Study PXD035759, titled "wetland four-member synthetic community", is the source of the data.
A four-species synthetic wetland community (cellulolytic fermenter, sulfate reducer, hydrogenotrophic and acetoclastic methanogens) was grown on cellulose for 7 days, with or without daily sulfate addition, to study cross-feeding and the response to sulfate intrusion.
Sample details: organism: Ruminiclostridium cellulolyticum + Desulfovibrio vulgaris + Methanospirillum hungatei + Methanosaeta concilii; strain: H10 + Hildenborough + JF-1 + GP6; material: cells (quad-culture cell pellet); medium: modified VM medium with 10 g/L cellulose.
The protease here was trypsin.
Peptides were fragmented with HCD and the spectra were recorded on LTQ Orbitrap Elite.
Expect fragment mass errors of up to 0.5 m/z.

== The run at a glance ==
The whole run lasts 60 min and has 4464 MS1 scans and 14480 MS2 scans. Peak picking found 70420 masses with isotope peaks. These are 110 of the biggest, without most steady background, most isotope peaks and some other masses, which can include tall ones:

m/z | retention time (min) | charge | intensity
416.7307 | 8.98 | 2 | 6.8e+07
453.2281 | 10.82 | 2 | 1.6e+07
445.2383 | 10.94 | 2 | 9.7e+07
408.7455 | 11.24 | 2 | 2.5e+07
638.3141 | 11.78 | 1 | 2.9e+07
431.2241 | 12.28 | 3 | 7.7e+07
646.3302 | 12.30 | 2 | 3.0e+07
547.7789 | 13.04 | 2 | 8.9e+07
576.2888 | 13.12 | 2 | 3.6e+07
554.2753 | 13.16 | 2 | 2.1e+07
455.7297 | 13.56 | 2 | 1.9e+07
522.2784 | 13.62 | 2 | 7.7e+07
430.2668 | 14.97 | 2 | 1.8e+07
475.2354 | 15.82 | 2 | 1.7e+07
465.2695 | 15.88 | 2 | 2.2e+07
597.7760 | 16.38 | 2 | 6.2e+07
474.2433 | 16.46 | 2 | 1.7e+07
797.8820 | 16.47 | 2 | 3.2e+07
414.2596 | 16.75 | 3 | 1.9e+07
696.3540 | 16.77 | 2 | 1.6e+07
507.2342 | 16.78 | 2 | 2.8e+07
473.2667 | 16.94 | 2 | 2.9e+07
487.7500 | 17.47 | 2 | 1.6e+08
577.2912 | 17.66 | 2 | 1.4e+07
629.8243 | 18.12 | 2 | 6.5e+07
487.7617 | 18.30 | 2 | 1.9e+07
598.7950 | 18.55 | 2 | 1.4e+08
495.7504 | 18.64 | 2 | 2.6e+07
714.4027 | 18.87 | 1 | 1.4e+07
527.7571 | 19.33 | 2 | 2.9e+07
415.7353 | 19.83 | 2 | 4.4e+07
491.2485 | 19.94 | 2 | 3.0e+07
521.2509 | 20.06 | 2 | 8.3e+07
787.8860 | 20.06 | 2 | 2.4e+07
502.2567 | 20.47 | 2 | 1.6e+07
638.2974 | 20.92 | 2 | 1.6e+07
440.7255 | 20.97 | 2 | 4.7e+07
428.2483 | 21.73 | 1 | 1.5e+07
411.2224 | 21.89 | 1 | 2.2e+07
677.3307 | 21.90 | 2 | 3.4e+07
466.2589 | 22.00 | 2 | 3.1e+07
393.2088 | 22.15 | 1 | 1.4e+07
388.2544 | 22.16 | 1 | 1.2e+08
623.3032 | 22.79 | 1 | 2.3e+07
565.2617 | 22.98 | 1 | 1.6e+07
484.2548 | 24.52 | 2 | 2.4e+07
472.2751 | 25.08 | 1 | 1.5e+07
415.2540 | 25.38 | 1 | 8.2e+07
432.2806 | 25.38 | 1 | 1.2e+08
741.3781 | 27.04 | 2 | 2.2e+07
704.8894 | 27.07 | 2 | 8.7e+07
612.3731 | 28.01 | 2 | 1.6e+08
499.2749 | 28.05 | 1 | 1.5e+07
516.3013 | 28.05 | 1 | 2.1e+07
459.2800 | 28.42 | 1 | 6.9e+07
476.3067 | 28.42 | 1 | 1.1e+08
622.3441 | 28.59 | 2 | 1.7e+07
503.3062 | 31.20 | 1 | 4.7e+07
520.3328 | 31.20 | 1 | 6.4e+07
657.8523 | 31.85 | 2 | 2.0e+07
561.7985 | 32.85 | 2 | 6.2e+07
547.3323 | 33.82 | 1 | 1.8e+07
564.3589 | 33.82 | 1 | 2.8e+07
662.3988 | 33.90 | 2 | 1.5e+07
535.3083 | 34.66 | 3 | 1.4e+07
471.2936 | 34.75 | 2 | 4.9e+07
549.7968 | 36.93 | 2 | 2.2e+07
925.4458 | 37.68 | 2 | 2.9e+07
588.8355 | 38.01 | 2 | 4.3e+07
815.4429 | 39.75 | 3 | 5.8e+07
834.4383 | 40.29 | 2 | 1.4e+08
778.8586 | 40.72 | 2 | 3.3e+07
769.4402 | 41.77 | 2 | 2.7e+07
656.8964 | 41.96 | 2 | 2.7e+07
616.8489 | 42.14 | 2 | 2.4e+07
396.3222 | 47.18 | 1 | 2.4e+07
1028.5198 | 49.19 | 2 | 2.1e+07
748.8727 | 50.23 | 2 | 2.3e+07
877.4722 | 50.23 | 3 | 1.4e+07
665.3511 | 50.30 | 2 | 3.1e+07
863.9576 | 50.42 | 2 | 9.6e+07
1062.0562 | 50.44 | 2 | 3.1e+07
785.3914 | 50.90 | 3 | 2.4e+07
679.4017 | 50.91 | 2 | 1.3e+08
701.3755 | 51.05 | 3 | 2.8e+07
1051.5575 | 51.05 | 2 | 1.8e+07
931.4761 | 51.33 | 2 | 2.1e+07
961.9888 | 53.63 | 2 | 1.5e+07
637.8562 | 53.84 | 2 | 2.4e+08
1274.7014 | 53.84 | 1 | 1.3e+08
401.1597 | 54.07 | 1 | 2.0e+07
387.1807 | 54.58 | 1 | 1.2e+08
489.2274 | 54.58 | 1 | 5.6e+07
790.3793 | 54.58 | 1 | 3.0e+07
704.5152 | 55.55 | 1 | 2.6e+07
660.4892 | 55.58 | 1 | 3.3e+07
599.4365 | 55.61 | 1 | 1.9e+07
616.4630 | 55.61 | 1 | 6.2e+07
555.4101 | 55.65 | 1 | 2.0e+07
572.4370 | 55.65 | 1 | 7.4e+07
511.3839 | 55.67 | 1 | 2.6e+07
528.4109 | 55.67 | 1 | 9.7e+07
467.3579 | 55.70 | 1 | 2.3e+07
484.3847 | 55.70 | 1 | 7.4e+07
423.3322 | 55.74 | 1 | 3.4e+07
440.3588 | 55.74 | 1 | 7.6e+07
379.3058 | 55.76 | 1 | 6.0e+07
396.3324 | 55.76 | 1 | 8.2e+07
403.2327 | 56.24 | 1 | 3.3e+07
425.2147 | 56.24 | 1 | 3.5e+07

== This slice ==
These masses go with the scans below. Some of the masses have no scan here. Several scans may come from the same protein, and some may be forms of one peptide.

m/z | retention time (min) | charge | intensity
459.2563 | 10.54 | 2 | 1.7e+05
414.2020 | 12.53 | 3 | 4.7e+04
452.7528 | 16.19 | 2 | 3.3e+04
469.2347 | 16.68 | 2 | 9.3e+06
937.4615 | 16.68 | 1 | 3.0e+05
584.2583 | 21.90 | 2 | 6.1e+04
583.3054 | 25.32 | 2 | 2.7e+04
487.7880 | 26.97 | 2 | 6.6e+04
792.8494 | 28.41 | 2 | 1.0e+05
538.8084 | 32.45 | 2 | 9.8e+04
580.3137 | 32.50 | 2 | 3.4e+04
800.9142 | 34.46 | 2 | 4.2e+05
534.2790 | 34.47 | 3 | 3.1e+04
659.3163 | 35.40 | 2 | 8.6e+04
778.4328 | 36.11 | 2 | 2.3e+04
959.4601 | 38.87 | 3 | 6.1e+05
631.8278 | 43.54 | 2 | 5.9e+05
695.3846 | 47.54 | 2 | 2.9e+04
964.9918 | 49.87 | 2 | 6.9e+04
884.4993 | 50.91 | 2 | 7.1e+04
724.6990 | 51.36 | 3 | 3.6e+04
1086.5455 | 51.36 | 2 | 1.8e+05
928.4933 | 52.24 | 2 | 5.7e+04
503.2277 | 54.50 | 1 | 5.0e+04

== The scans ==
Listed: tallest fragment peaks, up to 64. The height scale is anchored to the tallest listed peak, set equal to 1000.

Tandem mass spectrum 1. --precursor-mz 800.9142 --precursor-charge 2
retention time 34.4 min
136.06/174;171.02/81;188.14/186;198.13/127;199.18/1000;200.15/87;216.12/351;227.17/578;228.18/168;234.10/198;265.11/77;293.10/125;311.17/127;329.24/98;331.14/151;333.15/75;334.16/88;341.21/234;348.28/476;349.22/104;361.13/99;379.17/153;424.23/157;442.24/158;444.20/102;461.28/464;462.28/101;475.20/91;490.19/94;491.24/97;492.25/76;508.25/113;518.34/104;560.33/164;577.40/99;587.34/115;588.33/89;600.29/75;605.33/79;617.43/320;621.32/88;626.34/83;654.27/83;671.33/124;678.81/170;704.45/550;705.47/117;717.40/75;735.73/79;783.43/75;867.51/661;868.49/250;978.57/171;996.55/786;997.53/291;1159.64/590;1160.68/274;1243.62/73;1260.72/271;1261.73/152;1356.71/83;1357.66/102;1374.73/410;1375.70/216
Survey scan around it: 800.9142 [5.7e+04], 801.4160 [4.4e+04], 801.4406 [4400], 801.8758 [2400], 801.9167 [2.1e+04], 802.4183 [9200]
Fragment ions: y2 234.10, y3 348.28, y4 461.28, y5 560.33, y6 617.43, y7 704.45, y8 867.51, y9 996.55, y10 1159.64, y11 1260.72, y12 1374.73, b2 227.17, b3 341.21, b4 442.24, b5 605.33, y3-17 331.14, y4-17 444.20, y6-17 600.29, y9-18 978.57, y11-17 1243.62, y12-18 1356.71, y12-17 1357.66, b4-18 424.23, b5-18 587.34, b6-17 717.40, a2 199.18, a5 577.40, Y immonium 136.06, y4 isotope 462.28, y7 isotope 705.47, y8 isotope 868.49, y9 isotope 997.53, y10 isotope 1160.68, y11 isotope 1261.73, y12 isotope 1375.70
Plausible peptides:
  LLNTYEYSGVINSK, 0.99
From: Uncharacterized protein (Ccel_2274, B8I4V7)

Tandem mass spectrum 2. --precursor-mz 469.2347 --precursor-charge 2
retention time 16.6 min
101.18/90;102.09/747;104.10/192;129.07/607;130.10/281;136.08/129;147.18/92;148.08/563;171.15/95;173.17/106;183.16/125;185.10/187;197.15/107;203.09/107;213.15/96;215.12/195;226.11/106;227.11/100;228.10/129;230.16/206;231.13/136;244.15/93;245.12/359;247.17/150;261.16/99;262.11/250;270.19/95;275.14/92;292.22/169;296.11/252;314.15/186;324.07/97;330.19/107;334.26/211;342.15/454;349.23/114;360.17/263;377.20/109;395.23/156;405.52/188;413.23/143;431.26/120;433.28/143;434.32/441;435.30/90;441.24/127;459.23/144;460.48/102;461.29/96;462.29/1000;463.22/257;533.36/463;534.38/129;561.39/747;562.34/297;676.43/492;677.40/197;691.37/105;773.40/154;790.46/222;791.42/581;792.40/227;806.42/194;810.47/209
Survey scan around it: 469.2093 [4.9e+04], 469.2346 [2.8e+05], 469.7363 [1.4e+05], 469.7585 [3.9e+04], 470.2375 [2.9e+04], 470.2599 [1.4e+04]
Fragment ions: y1 148.08, y2 262.11, y3 377.20, b2 292.22, b3 349.23, b4 462.29, b5 561.39, b6 676.43, b7 790.46, y2-18 244.15, y2-17 245.12, y3-17 360.17, y4-17 459.23, b2-17 275.14, b7-17 773.40, a1 101.18, parent-18(2+) 460.48, Y immonium 136.08, b4 isotope 463.22, b5 isotope 562.34, b6 isotope 677.40
Plausible peptides:
  KYGIVDNE, 0.99
From: Large ribosomal subunit protein bL31 (rpmE, B8I1M9)

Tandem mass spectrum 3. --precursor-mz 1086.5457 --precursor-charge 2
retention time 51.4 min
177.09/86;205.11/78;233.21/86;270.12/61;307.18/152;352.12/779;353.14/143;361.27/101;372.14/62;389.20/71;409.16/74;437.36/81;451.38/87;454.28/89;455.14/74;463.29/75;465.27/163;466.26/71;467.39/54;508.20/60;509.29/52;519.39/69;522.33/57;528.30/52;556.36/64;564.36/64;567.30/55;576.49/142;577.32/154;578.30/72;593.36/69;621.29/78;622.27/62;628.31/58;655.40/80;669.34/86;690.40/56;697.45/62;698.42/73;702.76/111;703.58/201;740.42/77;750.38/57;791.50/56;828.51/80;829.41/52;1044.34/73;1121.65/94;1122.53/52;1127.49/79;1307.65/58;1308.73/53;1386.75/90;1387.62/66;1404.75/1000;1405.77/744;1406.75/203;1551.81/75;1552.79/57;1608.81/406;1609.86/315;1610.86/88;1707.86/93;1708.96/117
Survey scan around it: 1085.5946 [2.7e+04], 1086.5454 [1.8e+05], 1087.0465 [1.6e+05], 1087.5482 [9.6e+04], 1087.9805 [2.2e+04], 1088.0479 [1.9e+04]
Fragment ions: y3 361.27, y5 577.32, y6 690.40, y7 791.50, y10 1121.65, y12 1307.65, y13 1404.75, y13(2+) 702.76, y14 1551.81, y15 1608.81, y16 1707.86, b2 205.11, b3 352.12, b4 465.27, b5 564.36, b6 621.29, y13-18 1386.75, b7-18 750.38, a2 177.09, a4 437.36, a6 593.36, a7 740.42, b3 isotope 353.14, y5 isotope 578.30, y10 isotope 1122.53, y12 isotope 1308.73, y13 isotope 1405.77, y14 isotope 1552.79, y15 isotope 1609.86, y16 isotope 1708.96
Plausible peptides:
  GFFIVGFPGESNETISETIK, 0.99
From: Radical SAM domain protein (Ccel_2351, B8I5E9)

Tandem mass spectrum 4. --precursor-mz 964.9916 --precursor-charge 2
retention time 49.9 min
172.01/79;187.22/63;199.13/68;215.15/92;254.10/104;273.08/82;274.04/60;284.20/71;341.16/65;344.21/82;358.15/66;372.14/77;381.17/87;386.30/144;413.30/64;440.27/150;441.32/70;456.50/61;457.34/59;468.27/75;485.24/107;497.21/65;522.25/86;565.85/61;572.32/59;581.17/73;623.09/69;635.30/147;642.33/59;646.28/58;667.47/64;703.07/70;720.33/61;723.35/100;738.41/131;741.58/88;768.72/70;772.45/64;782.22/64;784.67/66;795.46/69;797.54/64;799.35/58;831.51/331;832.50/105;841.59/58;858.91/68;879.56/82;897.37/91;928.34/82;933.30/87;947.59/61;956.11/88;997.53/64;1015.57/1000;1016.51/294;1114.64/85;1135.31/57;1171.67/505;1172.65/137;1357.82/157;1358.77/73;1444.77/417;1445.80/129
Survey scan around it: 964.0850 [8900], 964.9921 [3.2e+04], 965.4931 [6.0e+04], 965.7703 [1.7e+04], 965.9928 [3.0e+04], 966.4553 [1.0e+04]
Fragment ions: y4 522.25, y5 635.30, y7 831.51, y9 1015.57, y10 1114.64, y11 1171.67, y12 1357.82, y13 1444.77, y13(2+) 723.35, y14(2+) 772.45, b2 215.15, b4 386.30, b5 485.24, b6 572.32, y9-18 997.53, b3-18 254.10, b5-17 468.27, b8-18 797.54, a2 187.22, parent-18(2+) 956.11, y7 isotope 832.50, y9 isotope 1016.51, y11 isotope 1172.65, y12 isotope 1358.77, y13 isotope 1445.80
Plausible peptides:
  LTGNVSWGVPSPVLEDMK, 0.99
From: tRNA synthetase class I (M) (Ccel_0205, B8I512)

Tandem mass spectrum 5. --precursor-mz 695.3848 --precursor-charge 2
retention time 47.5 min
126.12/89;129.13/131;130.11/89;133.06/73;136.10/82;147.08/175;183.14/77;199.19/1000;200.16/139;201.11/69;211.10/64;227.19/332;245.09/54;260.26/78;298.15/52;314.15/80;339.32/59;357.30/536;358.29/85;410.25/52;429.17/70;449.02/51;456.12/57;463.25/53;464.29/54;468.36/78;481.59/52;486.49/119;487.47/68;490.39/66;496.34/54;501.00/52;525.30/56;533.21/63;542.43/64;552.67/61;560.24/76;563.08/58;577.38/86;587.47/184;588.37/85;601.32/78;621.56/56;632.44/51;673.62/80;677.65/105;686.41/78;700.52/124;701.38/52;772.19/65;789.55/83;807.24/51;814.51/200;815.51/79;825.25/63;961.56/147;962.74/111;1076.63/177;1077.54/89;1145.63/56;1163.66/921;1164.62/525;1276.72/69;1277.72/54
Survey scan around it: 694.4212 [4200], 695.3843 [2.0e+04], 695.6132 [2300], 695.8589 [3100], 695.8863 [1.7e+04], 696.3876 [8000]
Fragment ions: y1 147.08, y2 260.26, y3 357.30, y4 486.49, y5 587.47, y6 700.52, y7 814.51, y8 961.56, y9 1076.63, y10 1163.66, y11 1276.72, b2 227.19, b3 314.15, b4 429.17, y1-18 129.13, y3-18 339.32, y4-18 468.36, y10-18 1145.63, a2 199.19, parent-18(2+) 686.41, y3 isotope 358.29, y5 isotope 588.37, y6 isotope 701.38, y7 isotope 815.51, y8 isotope 962.74, y9 isotope 1077.54, y10 isotope 1164.62, y11 isotope 1277.72
Plausible peptides:
  LLSDFNLTEPLK, 0.99
From: Pyridoxal 5'-phosphate synthase subunit PdxT (pdxT, B8I364)

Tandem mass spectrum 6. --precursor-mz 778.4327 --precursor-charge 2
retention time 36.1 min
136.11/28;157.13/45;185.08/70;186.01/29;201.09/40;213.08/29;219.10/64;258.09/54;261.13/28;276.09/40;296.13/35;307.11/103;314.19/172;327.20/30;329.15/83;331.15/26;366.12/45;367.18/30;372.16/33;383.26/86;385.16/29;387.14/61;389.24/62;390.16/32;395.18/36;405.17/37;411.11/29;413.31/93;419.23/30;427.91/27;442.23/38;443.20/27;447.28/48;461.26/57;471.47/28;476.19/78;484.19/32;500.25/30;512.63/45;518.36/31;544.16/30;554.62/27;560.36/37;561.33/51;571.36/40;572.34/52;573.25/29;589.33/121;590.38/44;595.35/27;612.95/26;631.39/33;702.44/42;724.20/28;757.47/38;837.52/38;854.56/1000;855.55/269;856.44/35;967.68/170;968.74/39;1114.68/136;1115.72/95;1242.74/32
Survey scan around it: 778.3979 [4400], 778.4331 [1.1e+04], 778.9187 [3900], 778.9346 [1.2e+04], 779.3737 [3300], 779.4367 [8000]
Fragment ions: y7 757.47, y8 854.56, y8(2+) 427.91, y9 967.68, y10 1114.68, y11 1242.74, b2 185.08, b3 314.19, b4 442.23, b5 589.33, b6 702.44, y8-17 837.52, b3-18 296.13, b5-18 571.36, a5 561.33, b5 isotope 590.38, y8 isotope 855.55, y9 isotope 968.74, y10 isotope 1115.72
Plausible peptides:
  IAEQFIPANGQIVR, 0.99
From: SAF domain protein (Ccel_3141, B8I0A6)

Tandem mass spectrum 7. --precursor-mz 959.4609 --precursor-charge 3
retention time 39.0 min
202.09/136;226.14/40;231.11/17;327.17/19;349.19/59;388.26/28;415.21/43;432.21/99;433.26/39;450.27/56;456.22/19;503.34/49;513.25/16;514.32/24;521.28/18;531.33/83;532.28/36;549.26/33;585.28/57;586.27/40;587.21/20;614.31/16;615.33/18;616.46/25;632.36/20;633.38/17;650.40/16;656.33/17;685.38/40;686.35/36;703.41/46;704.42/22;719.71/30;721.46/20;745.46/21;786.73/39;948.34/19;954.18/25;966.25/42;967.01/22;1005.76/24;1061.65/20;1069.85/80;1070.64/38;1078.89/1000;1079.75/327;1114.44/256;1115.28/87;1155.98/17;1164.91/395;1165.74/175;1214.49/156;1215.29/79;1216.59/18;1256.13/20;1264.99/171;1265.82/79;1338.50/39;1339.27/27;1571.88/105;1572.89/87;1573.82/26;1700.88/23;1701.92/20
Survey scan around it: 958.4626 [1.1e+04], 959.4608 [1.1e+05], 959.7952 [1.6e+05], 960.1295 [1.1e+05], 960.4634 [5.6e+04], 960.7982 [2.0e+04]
Fragment ions: y3 388.26, y4 503.34, y5 616.46, y6 745.46, y13 1571.88, y13(2+) 786.73, y14 1700.88, y16(2+) 966.25, y18(2+) 1078.89, y18(3+) 719.71, y19(2+) 1114.44, y20(2+) 1164.91, y21(2+) 1214.49, y22(2+) 1264.99, b2 202.09, b3 349.19, b4 450.27, b5 549.26, b6 650.40, b7 721.46, b4-18 432.21, b5-18 531.33, b7-18 703.41, y18-18(2+) or y18-17(2+) 1069.85, y13 isotope 1572.89, y14 isotope 1701.92
Plausible peptides:
  SNFTVTAPQTEEPEENEEVELDKIK, 0.99
From: Protein RecA (recA, B8I7D2)

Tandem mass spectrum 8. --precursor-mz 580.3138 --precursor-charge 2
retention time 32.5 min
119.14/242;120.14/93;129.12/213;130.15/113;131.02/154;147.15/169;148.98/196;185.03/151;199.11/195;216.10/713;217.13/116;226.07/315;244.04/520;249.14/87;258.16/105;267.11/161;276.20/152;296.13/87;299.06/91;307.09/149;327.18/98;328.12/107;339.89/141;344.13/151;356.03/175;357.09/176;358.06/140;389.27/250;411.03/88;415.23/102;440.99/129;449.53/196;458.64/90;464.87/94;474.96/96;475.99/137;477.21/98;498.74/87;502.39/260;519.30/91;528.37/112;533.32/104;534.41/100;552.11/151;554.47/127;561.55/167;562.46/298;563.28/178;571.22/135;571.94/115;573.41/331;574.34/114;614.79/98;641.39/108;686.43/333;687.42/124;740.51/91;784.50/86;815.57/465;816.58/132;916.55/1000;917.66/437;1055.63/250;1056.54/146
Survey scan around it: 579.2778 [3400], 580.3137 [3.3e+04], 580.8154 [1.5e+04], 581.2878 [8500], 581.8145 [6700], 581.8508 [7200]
Fragment ions: y1 147.15, y2 276.20, y3 389.27, y4 502.39, y5 573.41, y6 686.43, y7 815.57, y8 916.55, b2 244.04, y1-18 129.12, y2-18 258.16, b2-18 226.07, b3-18 327.18, b3-17 328.12, b6-17 641.39, a2 216.10, parent-18(2+) 571.22, y5 isotope 574.34, y6 isotope 687.42, y7 isotope 816.58, y8 isotope 917.66
Plausible peptides:
  NETELALLEK, 0.99
From: Nuclease SbcCD subunit C (Ccel_0052, B8I3W3)

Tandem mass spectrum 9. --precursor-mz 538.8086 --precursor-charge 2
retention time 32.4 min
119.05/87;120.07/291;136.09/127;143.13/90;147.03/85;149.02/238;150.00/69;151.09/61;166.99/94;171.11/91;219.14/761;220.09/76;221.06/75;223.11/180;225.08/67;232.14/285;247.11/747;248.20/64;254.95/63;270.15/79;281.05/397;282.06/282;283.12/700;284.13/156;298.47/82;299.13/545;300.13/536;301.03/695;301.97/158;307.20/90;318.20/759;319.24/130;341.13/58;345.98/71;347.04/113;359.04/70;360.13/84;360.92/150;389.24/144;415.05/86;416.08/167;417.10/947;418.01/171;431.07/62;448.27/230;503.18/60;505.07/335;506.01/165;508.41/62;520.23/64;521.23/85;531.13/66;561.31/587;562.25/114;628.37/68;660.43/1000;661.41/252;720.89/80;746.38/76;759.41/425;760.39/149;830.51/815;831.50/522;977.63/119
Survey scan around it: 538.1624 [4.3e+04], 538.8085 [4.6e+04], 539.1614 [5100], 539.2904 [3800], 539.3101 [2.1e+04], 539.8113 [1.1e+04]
Fragment ions: no ion series assigned
Plausible peptides: no peptide assigned

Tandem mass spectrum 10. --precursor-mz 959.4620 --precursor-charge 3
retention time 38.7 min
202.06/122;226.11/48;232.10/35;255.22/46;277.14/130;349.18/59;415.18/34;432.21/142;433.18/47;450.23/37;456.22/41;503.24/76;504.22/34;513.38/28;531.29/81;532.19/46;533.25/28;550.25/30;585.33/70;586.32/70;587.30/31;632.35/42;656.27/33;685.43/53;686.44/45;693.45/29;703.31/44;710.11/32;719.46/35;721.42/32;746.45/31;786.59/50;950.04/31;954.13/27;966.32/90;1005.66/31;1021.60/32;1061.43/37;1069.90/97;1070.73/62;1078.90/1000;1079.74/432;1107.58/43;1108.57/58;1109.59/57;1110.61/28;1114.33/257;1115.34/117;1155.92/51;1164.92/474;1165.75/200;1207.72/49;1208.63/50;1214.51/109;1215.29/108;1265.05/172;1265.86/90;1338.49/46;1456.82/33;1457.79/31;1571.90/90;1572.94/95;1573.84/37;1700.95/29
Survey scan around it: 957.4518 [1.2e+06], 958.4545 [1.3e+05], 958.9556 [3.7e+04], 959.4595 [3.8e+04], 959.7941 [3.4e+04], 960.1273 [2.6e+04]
The same precursor as scan 7 and at about the same time. Recurring here: scan 7's y14, y16(2+), y18(2+), y18(3+), y19(2+), y20(2+), y21(2+) and y22(2+).
Fragment ions: y4 503.24, y13 1571.90, y13(2+) 786.59, y14 1700.95, y16(2+) 966.32, y18(2+) 1078.90, y18(3+) 719.46, y19(2+) 1114.33, y20(2+) 1164.92, y21(2+) 1214.51, y22(2+) 1265.05, y23(2+) 1338.49, b2 202.06, b3 349.18, b4 450.23, b7 721.42, y12-18 1456.82, b4-18 432.21, b5-18 531.29, b6-18 632.35, b7-18 703.31, y18-18(2+) or y18-17(2+) 1069.90, y4 isotope 504.22, y12-18 isotope 1457.79, y13 isotope 1572.94
Plausible peptides:
  SNFTVTAPQTEEPEENEEVELDKIK, 0.90
From: Protein RecA (recA, B8I7D2)

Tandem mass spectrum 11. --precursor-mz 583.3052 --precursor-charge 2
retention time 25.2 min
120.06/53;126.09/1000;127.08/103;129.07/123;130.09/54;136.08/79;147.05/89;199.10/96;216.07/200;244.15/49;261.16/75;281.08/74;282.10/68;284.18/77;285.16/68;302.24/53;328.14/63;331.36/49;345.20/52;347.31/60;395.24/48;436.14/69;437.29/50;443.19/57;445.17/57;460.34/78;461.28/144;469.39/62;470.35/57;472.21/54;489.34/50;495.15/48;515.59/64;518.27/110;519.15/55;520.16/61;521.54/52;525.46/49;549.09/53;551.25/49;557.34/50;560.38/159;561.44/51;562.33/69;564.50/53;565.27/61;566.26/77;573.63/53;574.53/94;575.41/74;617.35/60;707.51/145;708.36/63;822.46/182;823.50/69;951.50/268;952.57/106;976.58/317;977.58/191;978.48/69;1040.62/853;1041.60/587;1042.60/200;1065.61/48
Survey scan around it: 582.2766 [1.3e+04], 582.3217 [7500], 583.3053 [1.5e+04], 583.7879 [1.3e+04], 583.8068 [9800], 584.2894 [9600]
Fragment ions: no ion series assigned
Plausible peptides: no reliable match

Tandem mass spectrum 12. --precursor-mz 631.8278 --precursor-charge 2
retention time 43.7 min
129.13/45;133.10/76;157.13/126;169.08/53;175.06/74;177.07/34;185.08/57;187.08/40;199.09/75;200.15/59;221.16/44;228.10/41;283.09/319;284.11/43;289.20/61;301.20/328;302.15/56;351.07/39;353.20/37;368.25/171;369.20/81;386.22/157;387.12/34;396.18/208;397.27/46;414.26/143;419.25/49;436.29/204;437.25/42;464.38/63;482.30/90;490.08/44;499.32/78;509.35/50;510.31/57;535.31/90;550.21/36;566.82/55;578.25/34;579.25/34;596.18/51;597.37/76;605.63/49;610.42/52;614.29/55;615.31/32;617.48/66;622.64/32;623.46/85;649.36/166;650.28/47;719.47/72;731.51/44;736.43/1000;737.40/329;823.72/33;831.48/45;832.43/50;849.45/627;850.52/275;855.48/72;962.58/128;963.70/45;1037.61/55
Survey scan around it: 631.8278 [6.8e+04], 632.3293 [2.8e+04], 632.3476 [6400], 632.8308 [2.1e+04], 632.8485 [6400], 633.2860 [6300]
Fragment ions: y1 175.06, y2 289.20, y3 436.29, y4 535.31, y5 649.36, y6 736.43, y7 849.45, y8 962.58, b2 187.08, b3 301.20, b4 414.26, b6 614.29, y1-18 157.13, y3-17 419.25, y6-17 719.47, y7-18 831.48, y7-17 832.43, b2-18 169.08, b3-18 283.09, b4-18 396.18, b5-18 509.35, b5-17 510.31, b6-17 597.37, a4 386.22, a5 499.32, y3 isotope 437.25, y5 isotope 650.28, y6 isotope 737.40, y7 isotope 850.52, y8 isotope 963.70
Plausible peptides:
  EGNLLSNVFNR, 0.99
From: tRNA synthetase class I (M) (Ccel_0205, B8I512)

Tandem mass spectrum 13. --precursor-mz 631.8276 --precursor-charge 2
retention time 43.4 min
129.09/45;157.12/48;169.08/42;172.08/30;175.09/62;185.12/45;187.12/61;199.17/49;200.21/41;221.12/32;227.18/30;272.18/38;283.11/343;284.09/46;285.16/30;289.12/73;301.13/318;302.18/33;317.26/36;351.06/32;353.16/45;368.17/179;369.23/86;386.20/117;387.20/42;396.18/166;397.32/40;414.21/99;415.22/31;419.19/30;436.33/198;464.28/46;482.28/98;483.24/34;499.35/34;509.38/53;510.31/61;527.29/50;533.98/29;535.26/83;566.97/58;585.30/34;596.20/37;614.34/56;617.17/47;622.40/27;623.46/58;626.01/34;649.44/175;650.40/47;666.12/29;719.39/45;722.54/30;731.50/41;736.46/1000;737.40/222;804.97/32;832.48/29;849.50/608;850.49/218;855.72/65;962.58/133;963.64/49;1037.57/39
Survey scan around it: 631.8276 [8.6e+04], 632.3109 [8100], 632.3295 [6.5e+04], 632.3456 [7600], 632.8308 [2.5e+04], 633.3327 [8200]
Same precursor as scan 12 and at about the same time. Recurring here: that scan's y1, y2, y3, y4, y5, y6, y7 and y8.
Fragment ions: y1 175.09, y2 289.12, y3 436.33, y4 535.26, y5 649.44, y6 736.46, y7 849.50, y8 962.58, b2 187.12, b3 301.13, b4 414.21, b5 527.29, b6 614.34, y1-18 157.12, y2-17 272.18, y3-17 419.19, y6-17 719.39, y7-17 832.48, b2-18 169.08, b3-18 283.11, b4-18 396.18, b5-18 509.38, b5-17 510.31, a4 386.20, a5 499.35, b4 isotope 415.22, y5 isotope 650.40, y6 isotope 737.40, y7 isotope 850.49, y8 isotope 963.64
Plausible peptides:
  EGNLLSNVFNR, 0.99
From: tRNA synthetase class I (M) (Ccel_0205, B8I512)

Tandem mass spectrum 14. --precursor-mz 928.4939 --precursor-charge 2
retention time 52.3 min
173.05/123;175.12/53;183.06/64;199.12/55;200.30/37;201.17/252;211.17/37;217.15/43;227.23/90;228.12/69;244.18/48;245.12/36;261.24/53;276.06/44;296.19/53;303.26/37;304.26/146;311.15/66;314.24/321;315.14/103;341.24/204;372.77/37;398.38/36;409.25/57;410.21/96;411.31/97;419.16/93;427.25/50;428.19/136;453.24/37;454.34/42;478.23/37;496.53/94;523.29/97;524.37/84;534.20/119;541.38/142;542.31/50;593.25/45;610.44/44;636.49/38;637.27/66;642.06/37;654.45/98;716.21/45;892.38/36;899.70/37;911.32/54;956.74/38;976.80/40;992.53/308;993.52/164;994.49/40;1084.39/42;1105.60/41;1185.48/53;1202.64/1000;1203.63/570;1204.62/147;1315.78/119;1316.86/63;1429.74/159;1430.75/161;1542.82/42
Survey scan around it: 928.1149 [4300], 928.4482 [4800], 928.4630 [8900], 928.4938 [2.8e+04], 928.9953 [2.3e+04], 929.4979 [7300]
Fragment ions: y1 175.12, y2 304.26, y3 419.16, y4 534.20, y8 992.53, y9 1105.60, y10 1202.64, y11 1315.78, y12 1429.74, y13 1542.82, b2 201.17, b3 314.24, b4 427.25, b5 541.38, b6 654.45, b2-18 183.06, b3-18 296.19, b4-18 409.25, b5-18 523.29, b6-18 636.49, a2 173.05, b5 isotope 542.31, y8 isotope 993.52, y10 isotope 1203.63, y11 isotope 1316.86, y12 isotope 1430.75
Plausible peptides:
  TVLINLPIPFVDDDER, 0.99
From: Radical SAM domain protein (Ccel_2351, B8I5E9)

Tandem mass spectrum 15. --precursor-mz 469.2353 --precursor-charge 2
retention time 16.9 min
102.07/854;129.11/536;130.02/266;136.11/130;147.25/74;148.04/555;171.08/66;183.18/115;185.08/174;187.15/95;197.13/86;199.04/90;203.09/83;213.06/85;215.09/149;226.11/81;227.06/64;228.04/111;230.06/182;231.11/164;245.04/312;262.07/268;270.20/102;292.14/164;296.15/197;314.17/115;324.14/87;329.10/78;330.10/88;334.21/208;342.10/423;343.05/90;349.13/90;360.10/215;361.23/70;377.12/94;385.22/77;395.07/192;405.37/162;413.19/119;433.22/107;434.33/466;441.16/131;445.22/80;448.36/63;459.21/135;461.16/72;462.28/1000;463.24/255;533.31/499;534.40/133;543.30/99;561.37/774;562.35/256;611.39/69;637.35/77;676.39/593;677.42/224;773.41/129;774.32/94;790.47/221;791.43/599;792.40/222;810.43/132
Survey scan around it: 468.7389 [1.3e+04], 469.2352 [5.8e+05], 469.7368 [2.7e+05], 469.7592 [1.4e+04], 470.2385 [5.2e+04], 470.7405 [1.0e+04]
Same precursor as scan 2 and at about the same time. Shared peaks include scan 2's b3, b4, b5, b6, b7, y1, y2 and y3.
Fragment ions: y1 148.04, y2 262.07, y3 377.12, b2 292.14, b3 349.13, b4 462.28, b5 561.37, b6 676.39, b7 790.47, y3-17 360.10, y4-17 459.21, b4-17 445.22, b5-18 543.30, b7-17 773.41, Y immonium 136.11, y3-17 isotope 361.23, b4 isotope 463.24, b5 isotope 562.35, b6 isotope 677.42
Plausible peptides:
  KYGIVDNE, 0.99
From: Large ribosomal subunit protein bL31 (rpmE, B8I1M9)

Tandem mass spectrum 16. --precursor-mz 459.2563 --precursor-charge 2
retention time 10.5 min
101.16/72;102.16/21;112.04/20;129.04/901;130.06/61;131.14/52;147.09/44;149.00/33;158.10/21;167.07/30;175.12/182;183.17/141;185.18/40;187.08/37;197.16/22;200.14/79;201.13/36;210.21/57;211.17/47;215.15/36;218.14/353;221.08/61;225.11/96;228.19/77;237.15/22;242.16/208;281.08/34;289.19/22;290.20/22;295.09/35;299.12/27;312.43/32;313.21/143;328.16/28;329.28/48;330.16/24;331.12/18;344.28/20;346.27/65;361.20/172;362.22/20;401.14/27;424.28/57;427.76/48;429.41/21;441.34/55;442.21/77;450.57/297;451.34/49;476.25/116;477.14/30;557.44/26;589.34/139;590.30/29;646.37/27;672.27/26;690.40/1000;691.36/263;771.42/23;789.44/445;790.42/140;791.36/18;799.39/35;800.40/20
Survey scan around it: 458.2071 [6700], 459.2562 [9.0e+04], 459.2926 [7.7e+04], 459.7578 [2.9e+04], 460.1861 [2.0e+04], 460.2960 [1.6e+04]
Fragment ions: y1 175.12, y2 290.20, y3 361.20, y4 476.25, y5 589.34, y6 690.40, y7 789.44, b2 228.19, b3 329.28, b5 557.44, y1-17 158.10, y3-17 344.28, y6-18 672.27, y7-18 771.42, b2-18 210.21, b4-18 424.28, a1 101.16, a2 200.14, parent-18(2+) 450.57, y3 isotope 362.22, y4 isotope 477.14, y5 isotope 590.30, y6 isotope 691.36, y7 isotope 790.42
Plausible peptides:
  KVTLDADR, 0.99
From: Uncharacterized protein (Ccel_2274, B8I4V7)

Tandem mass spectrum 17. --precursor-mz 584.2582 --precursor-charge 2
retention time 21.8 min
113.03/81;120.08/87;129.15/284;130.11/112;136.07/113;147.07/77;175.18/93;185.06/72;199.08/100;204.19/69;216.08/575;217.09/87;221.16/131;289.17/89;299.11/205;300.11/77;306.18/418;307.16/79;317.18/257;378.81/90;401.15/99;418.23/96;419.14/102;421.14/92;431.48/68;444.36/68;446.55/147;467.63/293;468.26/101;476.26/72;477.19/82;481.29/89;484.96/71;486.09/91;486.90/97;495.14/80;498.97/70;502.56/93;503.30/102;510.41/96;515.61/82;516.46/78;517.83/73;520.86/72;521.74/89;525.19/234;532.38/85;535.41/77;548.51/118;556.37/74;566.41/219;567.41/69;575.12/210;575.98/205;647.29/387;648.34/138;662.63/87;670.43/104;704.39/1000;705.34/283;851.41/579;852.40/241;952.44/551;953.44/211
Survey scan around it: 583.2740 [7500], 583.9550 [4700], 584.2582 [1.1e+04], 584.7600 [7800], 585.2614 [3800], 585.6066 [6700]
Fragment ions: y1 175.18, y2 306.18, y3 421.14, y5 647.29, y6 704.39, y7 851.41, y8 952.44, b2 216.08, b3 317.18, b2-17 199.08, b3-18 299.11, b5-18 503.30, a3 or y2-17 289.17, F immonium 120.08, y5 isotope 648.34, y6 isotope 705.34, y7 isotope 852.40, y8 isotope 953.44
Plausible peptides:
  TNTFGPEDMR, 0.99
From: Radical SAM domain protein (Ccel_2351, B8I5E9)

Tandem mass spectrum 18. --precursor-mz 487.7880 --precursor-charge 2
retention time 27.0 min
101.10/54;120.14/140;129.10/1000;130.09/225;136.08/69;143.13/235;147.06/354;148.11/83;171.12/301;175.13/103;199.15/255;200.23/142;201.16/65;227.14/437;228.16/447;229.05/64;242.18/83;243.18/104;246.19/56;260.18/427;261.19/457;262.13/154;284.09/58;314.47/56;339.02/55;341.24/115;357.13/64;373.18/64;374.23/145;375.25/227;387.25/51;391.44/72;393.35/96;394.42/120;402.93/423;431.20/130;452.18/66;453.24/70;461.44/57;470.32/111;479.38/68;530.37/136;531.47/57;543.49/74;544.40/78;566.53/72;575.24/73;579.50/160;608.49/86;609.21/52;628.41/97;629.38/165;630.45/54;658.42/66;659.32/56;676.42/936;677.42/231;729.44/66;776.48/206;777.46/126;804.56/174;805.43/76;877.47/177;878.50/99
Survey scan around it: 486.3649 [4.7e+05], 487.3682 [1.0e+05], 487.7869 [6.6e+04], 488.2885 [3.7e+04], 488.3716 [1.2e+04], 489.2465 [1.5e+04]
Fragment ions: no ion series assigned
Plausible peptides: no peptide assigned

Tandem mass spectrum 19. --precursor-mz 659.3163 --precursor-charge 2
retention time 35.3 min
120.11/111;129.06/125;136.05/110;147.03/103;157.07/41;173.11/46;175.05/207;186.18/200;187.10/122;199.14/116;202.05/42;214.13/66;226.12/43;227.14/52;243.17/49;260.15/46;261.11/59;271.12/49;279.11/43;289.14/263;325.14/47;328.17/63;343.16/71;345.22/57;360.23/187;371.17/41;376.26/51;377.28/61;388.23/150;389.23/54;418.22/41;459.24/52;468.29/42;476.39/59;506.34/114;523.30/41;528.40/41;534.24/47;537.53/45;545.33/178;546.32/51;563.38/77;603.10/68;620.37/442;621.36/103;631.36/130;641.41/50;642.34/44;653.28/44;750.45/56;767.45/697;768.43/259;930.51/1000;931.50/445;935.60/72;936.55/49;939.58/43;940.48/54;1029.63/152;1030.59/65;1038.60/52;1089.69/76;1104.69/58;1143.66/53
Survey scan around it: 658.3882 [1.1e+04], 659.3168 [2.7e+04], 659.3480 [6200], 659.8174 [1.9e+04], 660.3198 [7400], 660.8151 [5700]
Fragment ions: y3 345.22, y4 476.39, y5 563.38, y6 620.37, y7 767.45, y8 930.51, y9 1029.63, b3 289.14, b4 388.23, y3-17 328.17, y4-17 459.24, y5-18 545.33, y7-17 750.45, y9-18(2+) 506.34, b3-18 271.12, b4-17 371.17, b5-17 534.24, a2 147.03, a3 261.11, a4 360.23, a5 523.30, b2 or y1 175.05, F immonium 120.11, Y immonium 136.05, b4 isotope 389.23, y6 isotope 621.36, y7 isotope 768.43, y8 isotope 931.50
Plausible peptides:
  SSNVYFGSMGIR, 0.99
From: Penicillin-binding protein transpeptidase (Ccel_2476, B8I639)

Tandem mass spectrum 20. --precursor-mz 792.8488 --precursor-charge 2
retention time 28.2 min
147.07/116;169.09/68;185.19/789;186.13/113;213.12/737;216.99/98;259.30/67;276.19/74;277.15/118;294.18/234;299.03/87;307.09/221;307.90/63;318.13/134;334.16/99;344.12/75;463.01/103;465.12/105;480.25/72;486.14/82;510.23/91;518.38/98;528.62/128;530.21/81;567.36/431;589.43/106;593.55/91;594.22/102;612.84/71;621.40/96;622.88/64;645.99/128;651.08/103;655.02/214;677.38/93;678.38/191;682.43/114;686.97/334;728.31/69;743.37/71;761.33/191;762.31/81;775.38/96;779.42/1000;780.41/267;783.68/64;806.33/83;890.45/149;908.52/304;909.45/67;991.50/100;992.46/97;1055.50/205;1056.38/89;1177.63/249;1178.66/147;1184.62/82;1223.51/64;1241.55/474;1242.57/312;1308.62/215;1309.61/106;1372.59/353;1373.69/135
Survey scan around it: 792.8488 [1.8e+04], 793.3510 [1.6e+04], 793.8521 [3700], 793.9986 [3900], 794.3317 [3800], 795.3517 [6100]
Fragment ions: y1 147.07, y2 294.18, y4 480.25, y5 567.36, y6 682.43, y7 779.42, y8 908.52, y9 1055.50, y10 1184.62, y11 1241.55, y11(2+) 621.40, y12 1372.59, y12(2+) 686.97, y13(2+) 743.37, b2 213.12, b3 344.12, b5 530.21, b6 677.38, b7 806.33, y2-18 276.19, y2-17 277.15, y8-18 890.45, y11-18 1223.51, a2 185.19, y7 isotope 780.41, y8 isotope 909.45, y9 isotope 1056.38, y11 isotope 1242.57, y12 isotope 1373.69
Plausible peptides:
  VLMGEM[Oxidation]EPDSGEFK, 0.99
From: ABC transporter related (Ccel_1367, B8I1C3)

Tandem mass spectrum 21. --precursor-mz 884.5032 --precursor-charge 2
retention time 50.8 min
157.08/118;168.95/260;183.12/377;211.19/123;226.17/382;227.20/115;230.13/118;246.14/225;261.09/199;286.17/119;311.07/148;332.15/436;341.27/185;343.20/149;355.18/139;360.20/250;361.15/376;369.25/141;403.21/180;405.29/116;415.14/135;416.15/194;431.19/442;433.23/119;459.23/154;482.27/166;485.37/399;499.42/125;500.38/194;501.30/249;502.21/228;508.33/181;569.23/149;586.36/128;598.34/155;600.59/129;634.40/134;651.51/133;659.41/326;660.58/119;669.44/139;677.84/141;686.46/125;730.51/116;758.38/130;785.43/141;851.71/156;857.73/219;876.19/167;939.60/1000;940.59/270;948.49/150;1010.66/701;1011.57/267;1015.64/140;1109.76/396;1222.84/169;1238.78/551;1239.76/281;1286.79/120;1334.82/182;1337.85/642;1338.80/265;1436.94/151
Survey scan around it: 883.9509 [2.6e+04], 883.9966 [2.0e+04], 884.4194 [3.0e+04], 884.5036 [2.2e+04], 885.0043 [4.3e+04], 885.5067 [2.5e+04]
Fragment ions: y4 500.38, y8 939.60, y9 1010.66, y10 1109.76, y11 1238.78, y12 1337.85, y12(2+) 669.44, y13 1436.94, b3 332.15, b4 431.19, b6 659.41, b7 758.38, y1-18 157.08, a4 403.21, a7 730.51, b6 isotope 660.58, y8 isotope 940.59, y9 isotope 1011.57, y11 isotope 1239.76, y12 isotope 1338.80
Plausible peptides:
  APYVVEVAPNVEVLLR, 0.99
From: Pyridoxal 5'-phosphate synthase subunit PdxT (pdxT, B8I364)

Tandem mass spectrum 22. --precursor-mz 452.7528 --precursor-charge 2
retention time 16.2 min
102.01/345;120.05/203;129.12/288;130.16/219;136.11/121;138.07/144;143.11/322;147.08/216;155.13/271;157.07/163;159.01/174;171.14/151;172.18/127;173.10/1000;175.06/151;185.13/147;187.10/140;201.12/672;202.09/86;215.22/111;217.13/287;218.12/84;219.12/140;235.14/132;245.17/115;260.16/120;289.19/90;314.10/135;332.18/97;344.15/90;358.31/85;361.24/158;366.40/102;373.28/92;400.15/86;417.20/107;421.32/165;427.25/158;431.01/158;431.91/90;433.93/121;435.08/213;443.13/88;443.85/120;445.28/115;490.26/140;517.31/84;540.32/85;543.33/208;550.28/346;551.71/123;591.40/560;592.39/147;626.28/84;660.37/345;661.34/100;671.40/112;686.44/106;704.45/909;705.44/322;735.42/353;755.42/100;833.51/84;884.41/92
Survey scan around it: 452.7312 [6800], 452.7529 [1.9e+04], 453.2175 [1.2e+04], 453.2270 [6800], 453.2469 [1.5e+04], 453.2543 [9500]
Fragment ions: y1 147.08, y2 260.16, y3 361.24, y4 490.26, y5 591.40, y6 704.45, y7 833.51, b2 201.12, b3 314.10, y1-18 129.12, y6-18 686.44, a2 173.10, parent-18(2+) 443.85, y5 isotope 592.39, y6 isotope 705.44
Plausible peptides:
  AELTETIK, 0.99
From: Nuclease SbcCD subunit C (Ccel_0052, B8I3W3)

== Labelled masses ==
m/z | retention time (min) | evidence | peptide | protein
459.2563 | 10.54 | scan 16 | KVTLDADR | Uncharacterized protein (B8I4V7)
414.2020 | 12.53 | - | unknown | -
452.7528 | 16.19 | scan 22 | AELTETIK | Nuclease SbcCD subunit C (B8I3W3)
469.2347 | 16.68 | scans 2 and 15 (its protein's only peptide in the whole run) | KYGIVDNE | rpmE (rests on one peptide)
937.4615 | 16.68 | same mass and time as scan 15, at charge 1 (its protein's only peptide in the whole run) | KYGIVDNE | rpmE (rests on one peptide)
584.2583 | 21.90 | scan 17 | TNTFGPEDMR | Radical SAM domain protein (B8I5E9)
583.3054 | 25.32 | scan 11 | unknown | -
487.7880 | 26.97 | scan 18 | unknown | -
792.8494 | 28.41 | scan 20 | VLMGEM[Oxidation]EPDSGEFK | ABC transporter related (B8I1C3)
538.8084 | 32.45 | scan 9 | unknown | -
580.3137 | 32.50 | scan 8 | NETELALLEK | Nuclease SbcCD subunit C (B8I3W3)
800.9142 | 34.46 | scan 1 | LLNTYEYSGVINSK | Uncharacterized protein (B8I4V7)
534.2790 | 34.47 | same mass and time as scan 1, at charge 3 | LLNTYEYSGVINSK | Uncharacterized protein (B8I4V7)
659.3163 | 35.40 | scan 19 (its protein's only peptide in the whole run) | SSNVYFGSMGIR | Penicillin-binding protein transpeptidase (B8I639) (rests on one peptide)
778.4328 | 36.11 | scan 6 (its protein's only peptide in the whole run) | IAEQFIPANGQIVR | SAF domain protein (B8I0A6) (rests on one peptide)
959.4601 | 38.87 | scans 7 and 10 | SNFTVTAPQTEEPEENEEVELDKIK | recA
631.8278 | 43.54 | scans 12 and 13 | EGNLLSNVFNR | tRNA synthetase class I (M) (B8I512)
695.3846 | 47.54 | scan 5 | LLSDFNLTEPLK | pdxT
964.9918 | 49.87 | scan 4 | LTGNVSWGVPSPVLEDMK | tRNA synthetase class I (M) (B8I512)
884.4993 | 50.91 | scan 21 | APYVVEVAPNVEVLLR | pdxT
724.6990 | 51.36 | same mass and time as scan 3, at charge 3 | GFFIVGFPGESNETISETIK | Radical SAM domain protein (B8I5E9)
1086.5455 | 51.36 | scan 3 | GFFIVGFPGESNETISETIK | Radical SAM domain protein (B8I5E9)
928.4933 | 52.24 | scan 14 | TVLINLPIPFVDDDER | Radical SAM domain protein (B8I5E9)
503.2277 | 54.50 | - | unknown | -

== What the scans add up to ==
- Scans 1 and 16: 2 peptides of Uncharacterized protein (Ccel_2274, B8I4V7). These scans cover residues 217-224 and 236-249 of its 341 residues.
- Scans 3, 14 and 17: 3 peptides of Radical SAM domain protein (Ccel_2351, B8I5E9). These scans cover residues 7-22, 316-335 and 392-401 of its 426 residues.
- Scans 4, 12 and 13: 2 peptides of tRNA synthetase class I (M) (Ccel_0205, B8I512). These scans cover residues 332-349 and 506-516 of its 678 residues.
- Scans 5 and 21: 2 peptides of Pyridoxal 5'-phosphate synthase subunit PdxT (pdxT, B8I364). These scans cover residues 56-67 and 138-153 of its 189 residues.
- Scans 8 and 22: 2 peptides of Nuclease SbcCD subunit C (Ccel_0052, B8I3W3). These scans cover residues 254-261 and 371-380 of its 1049 residues.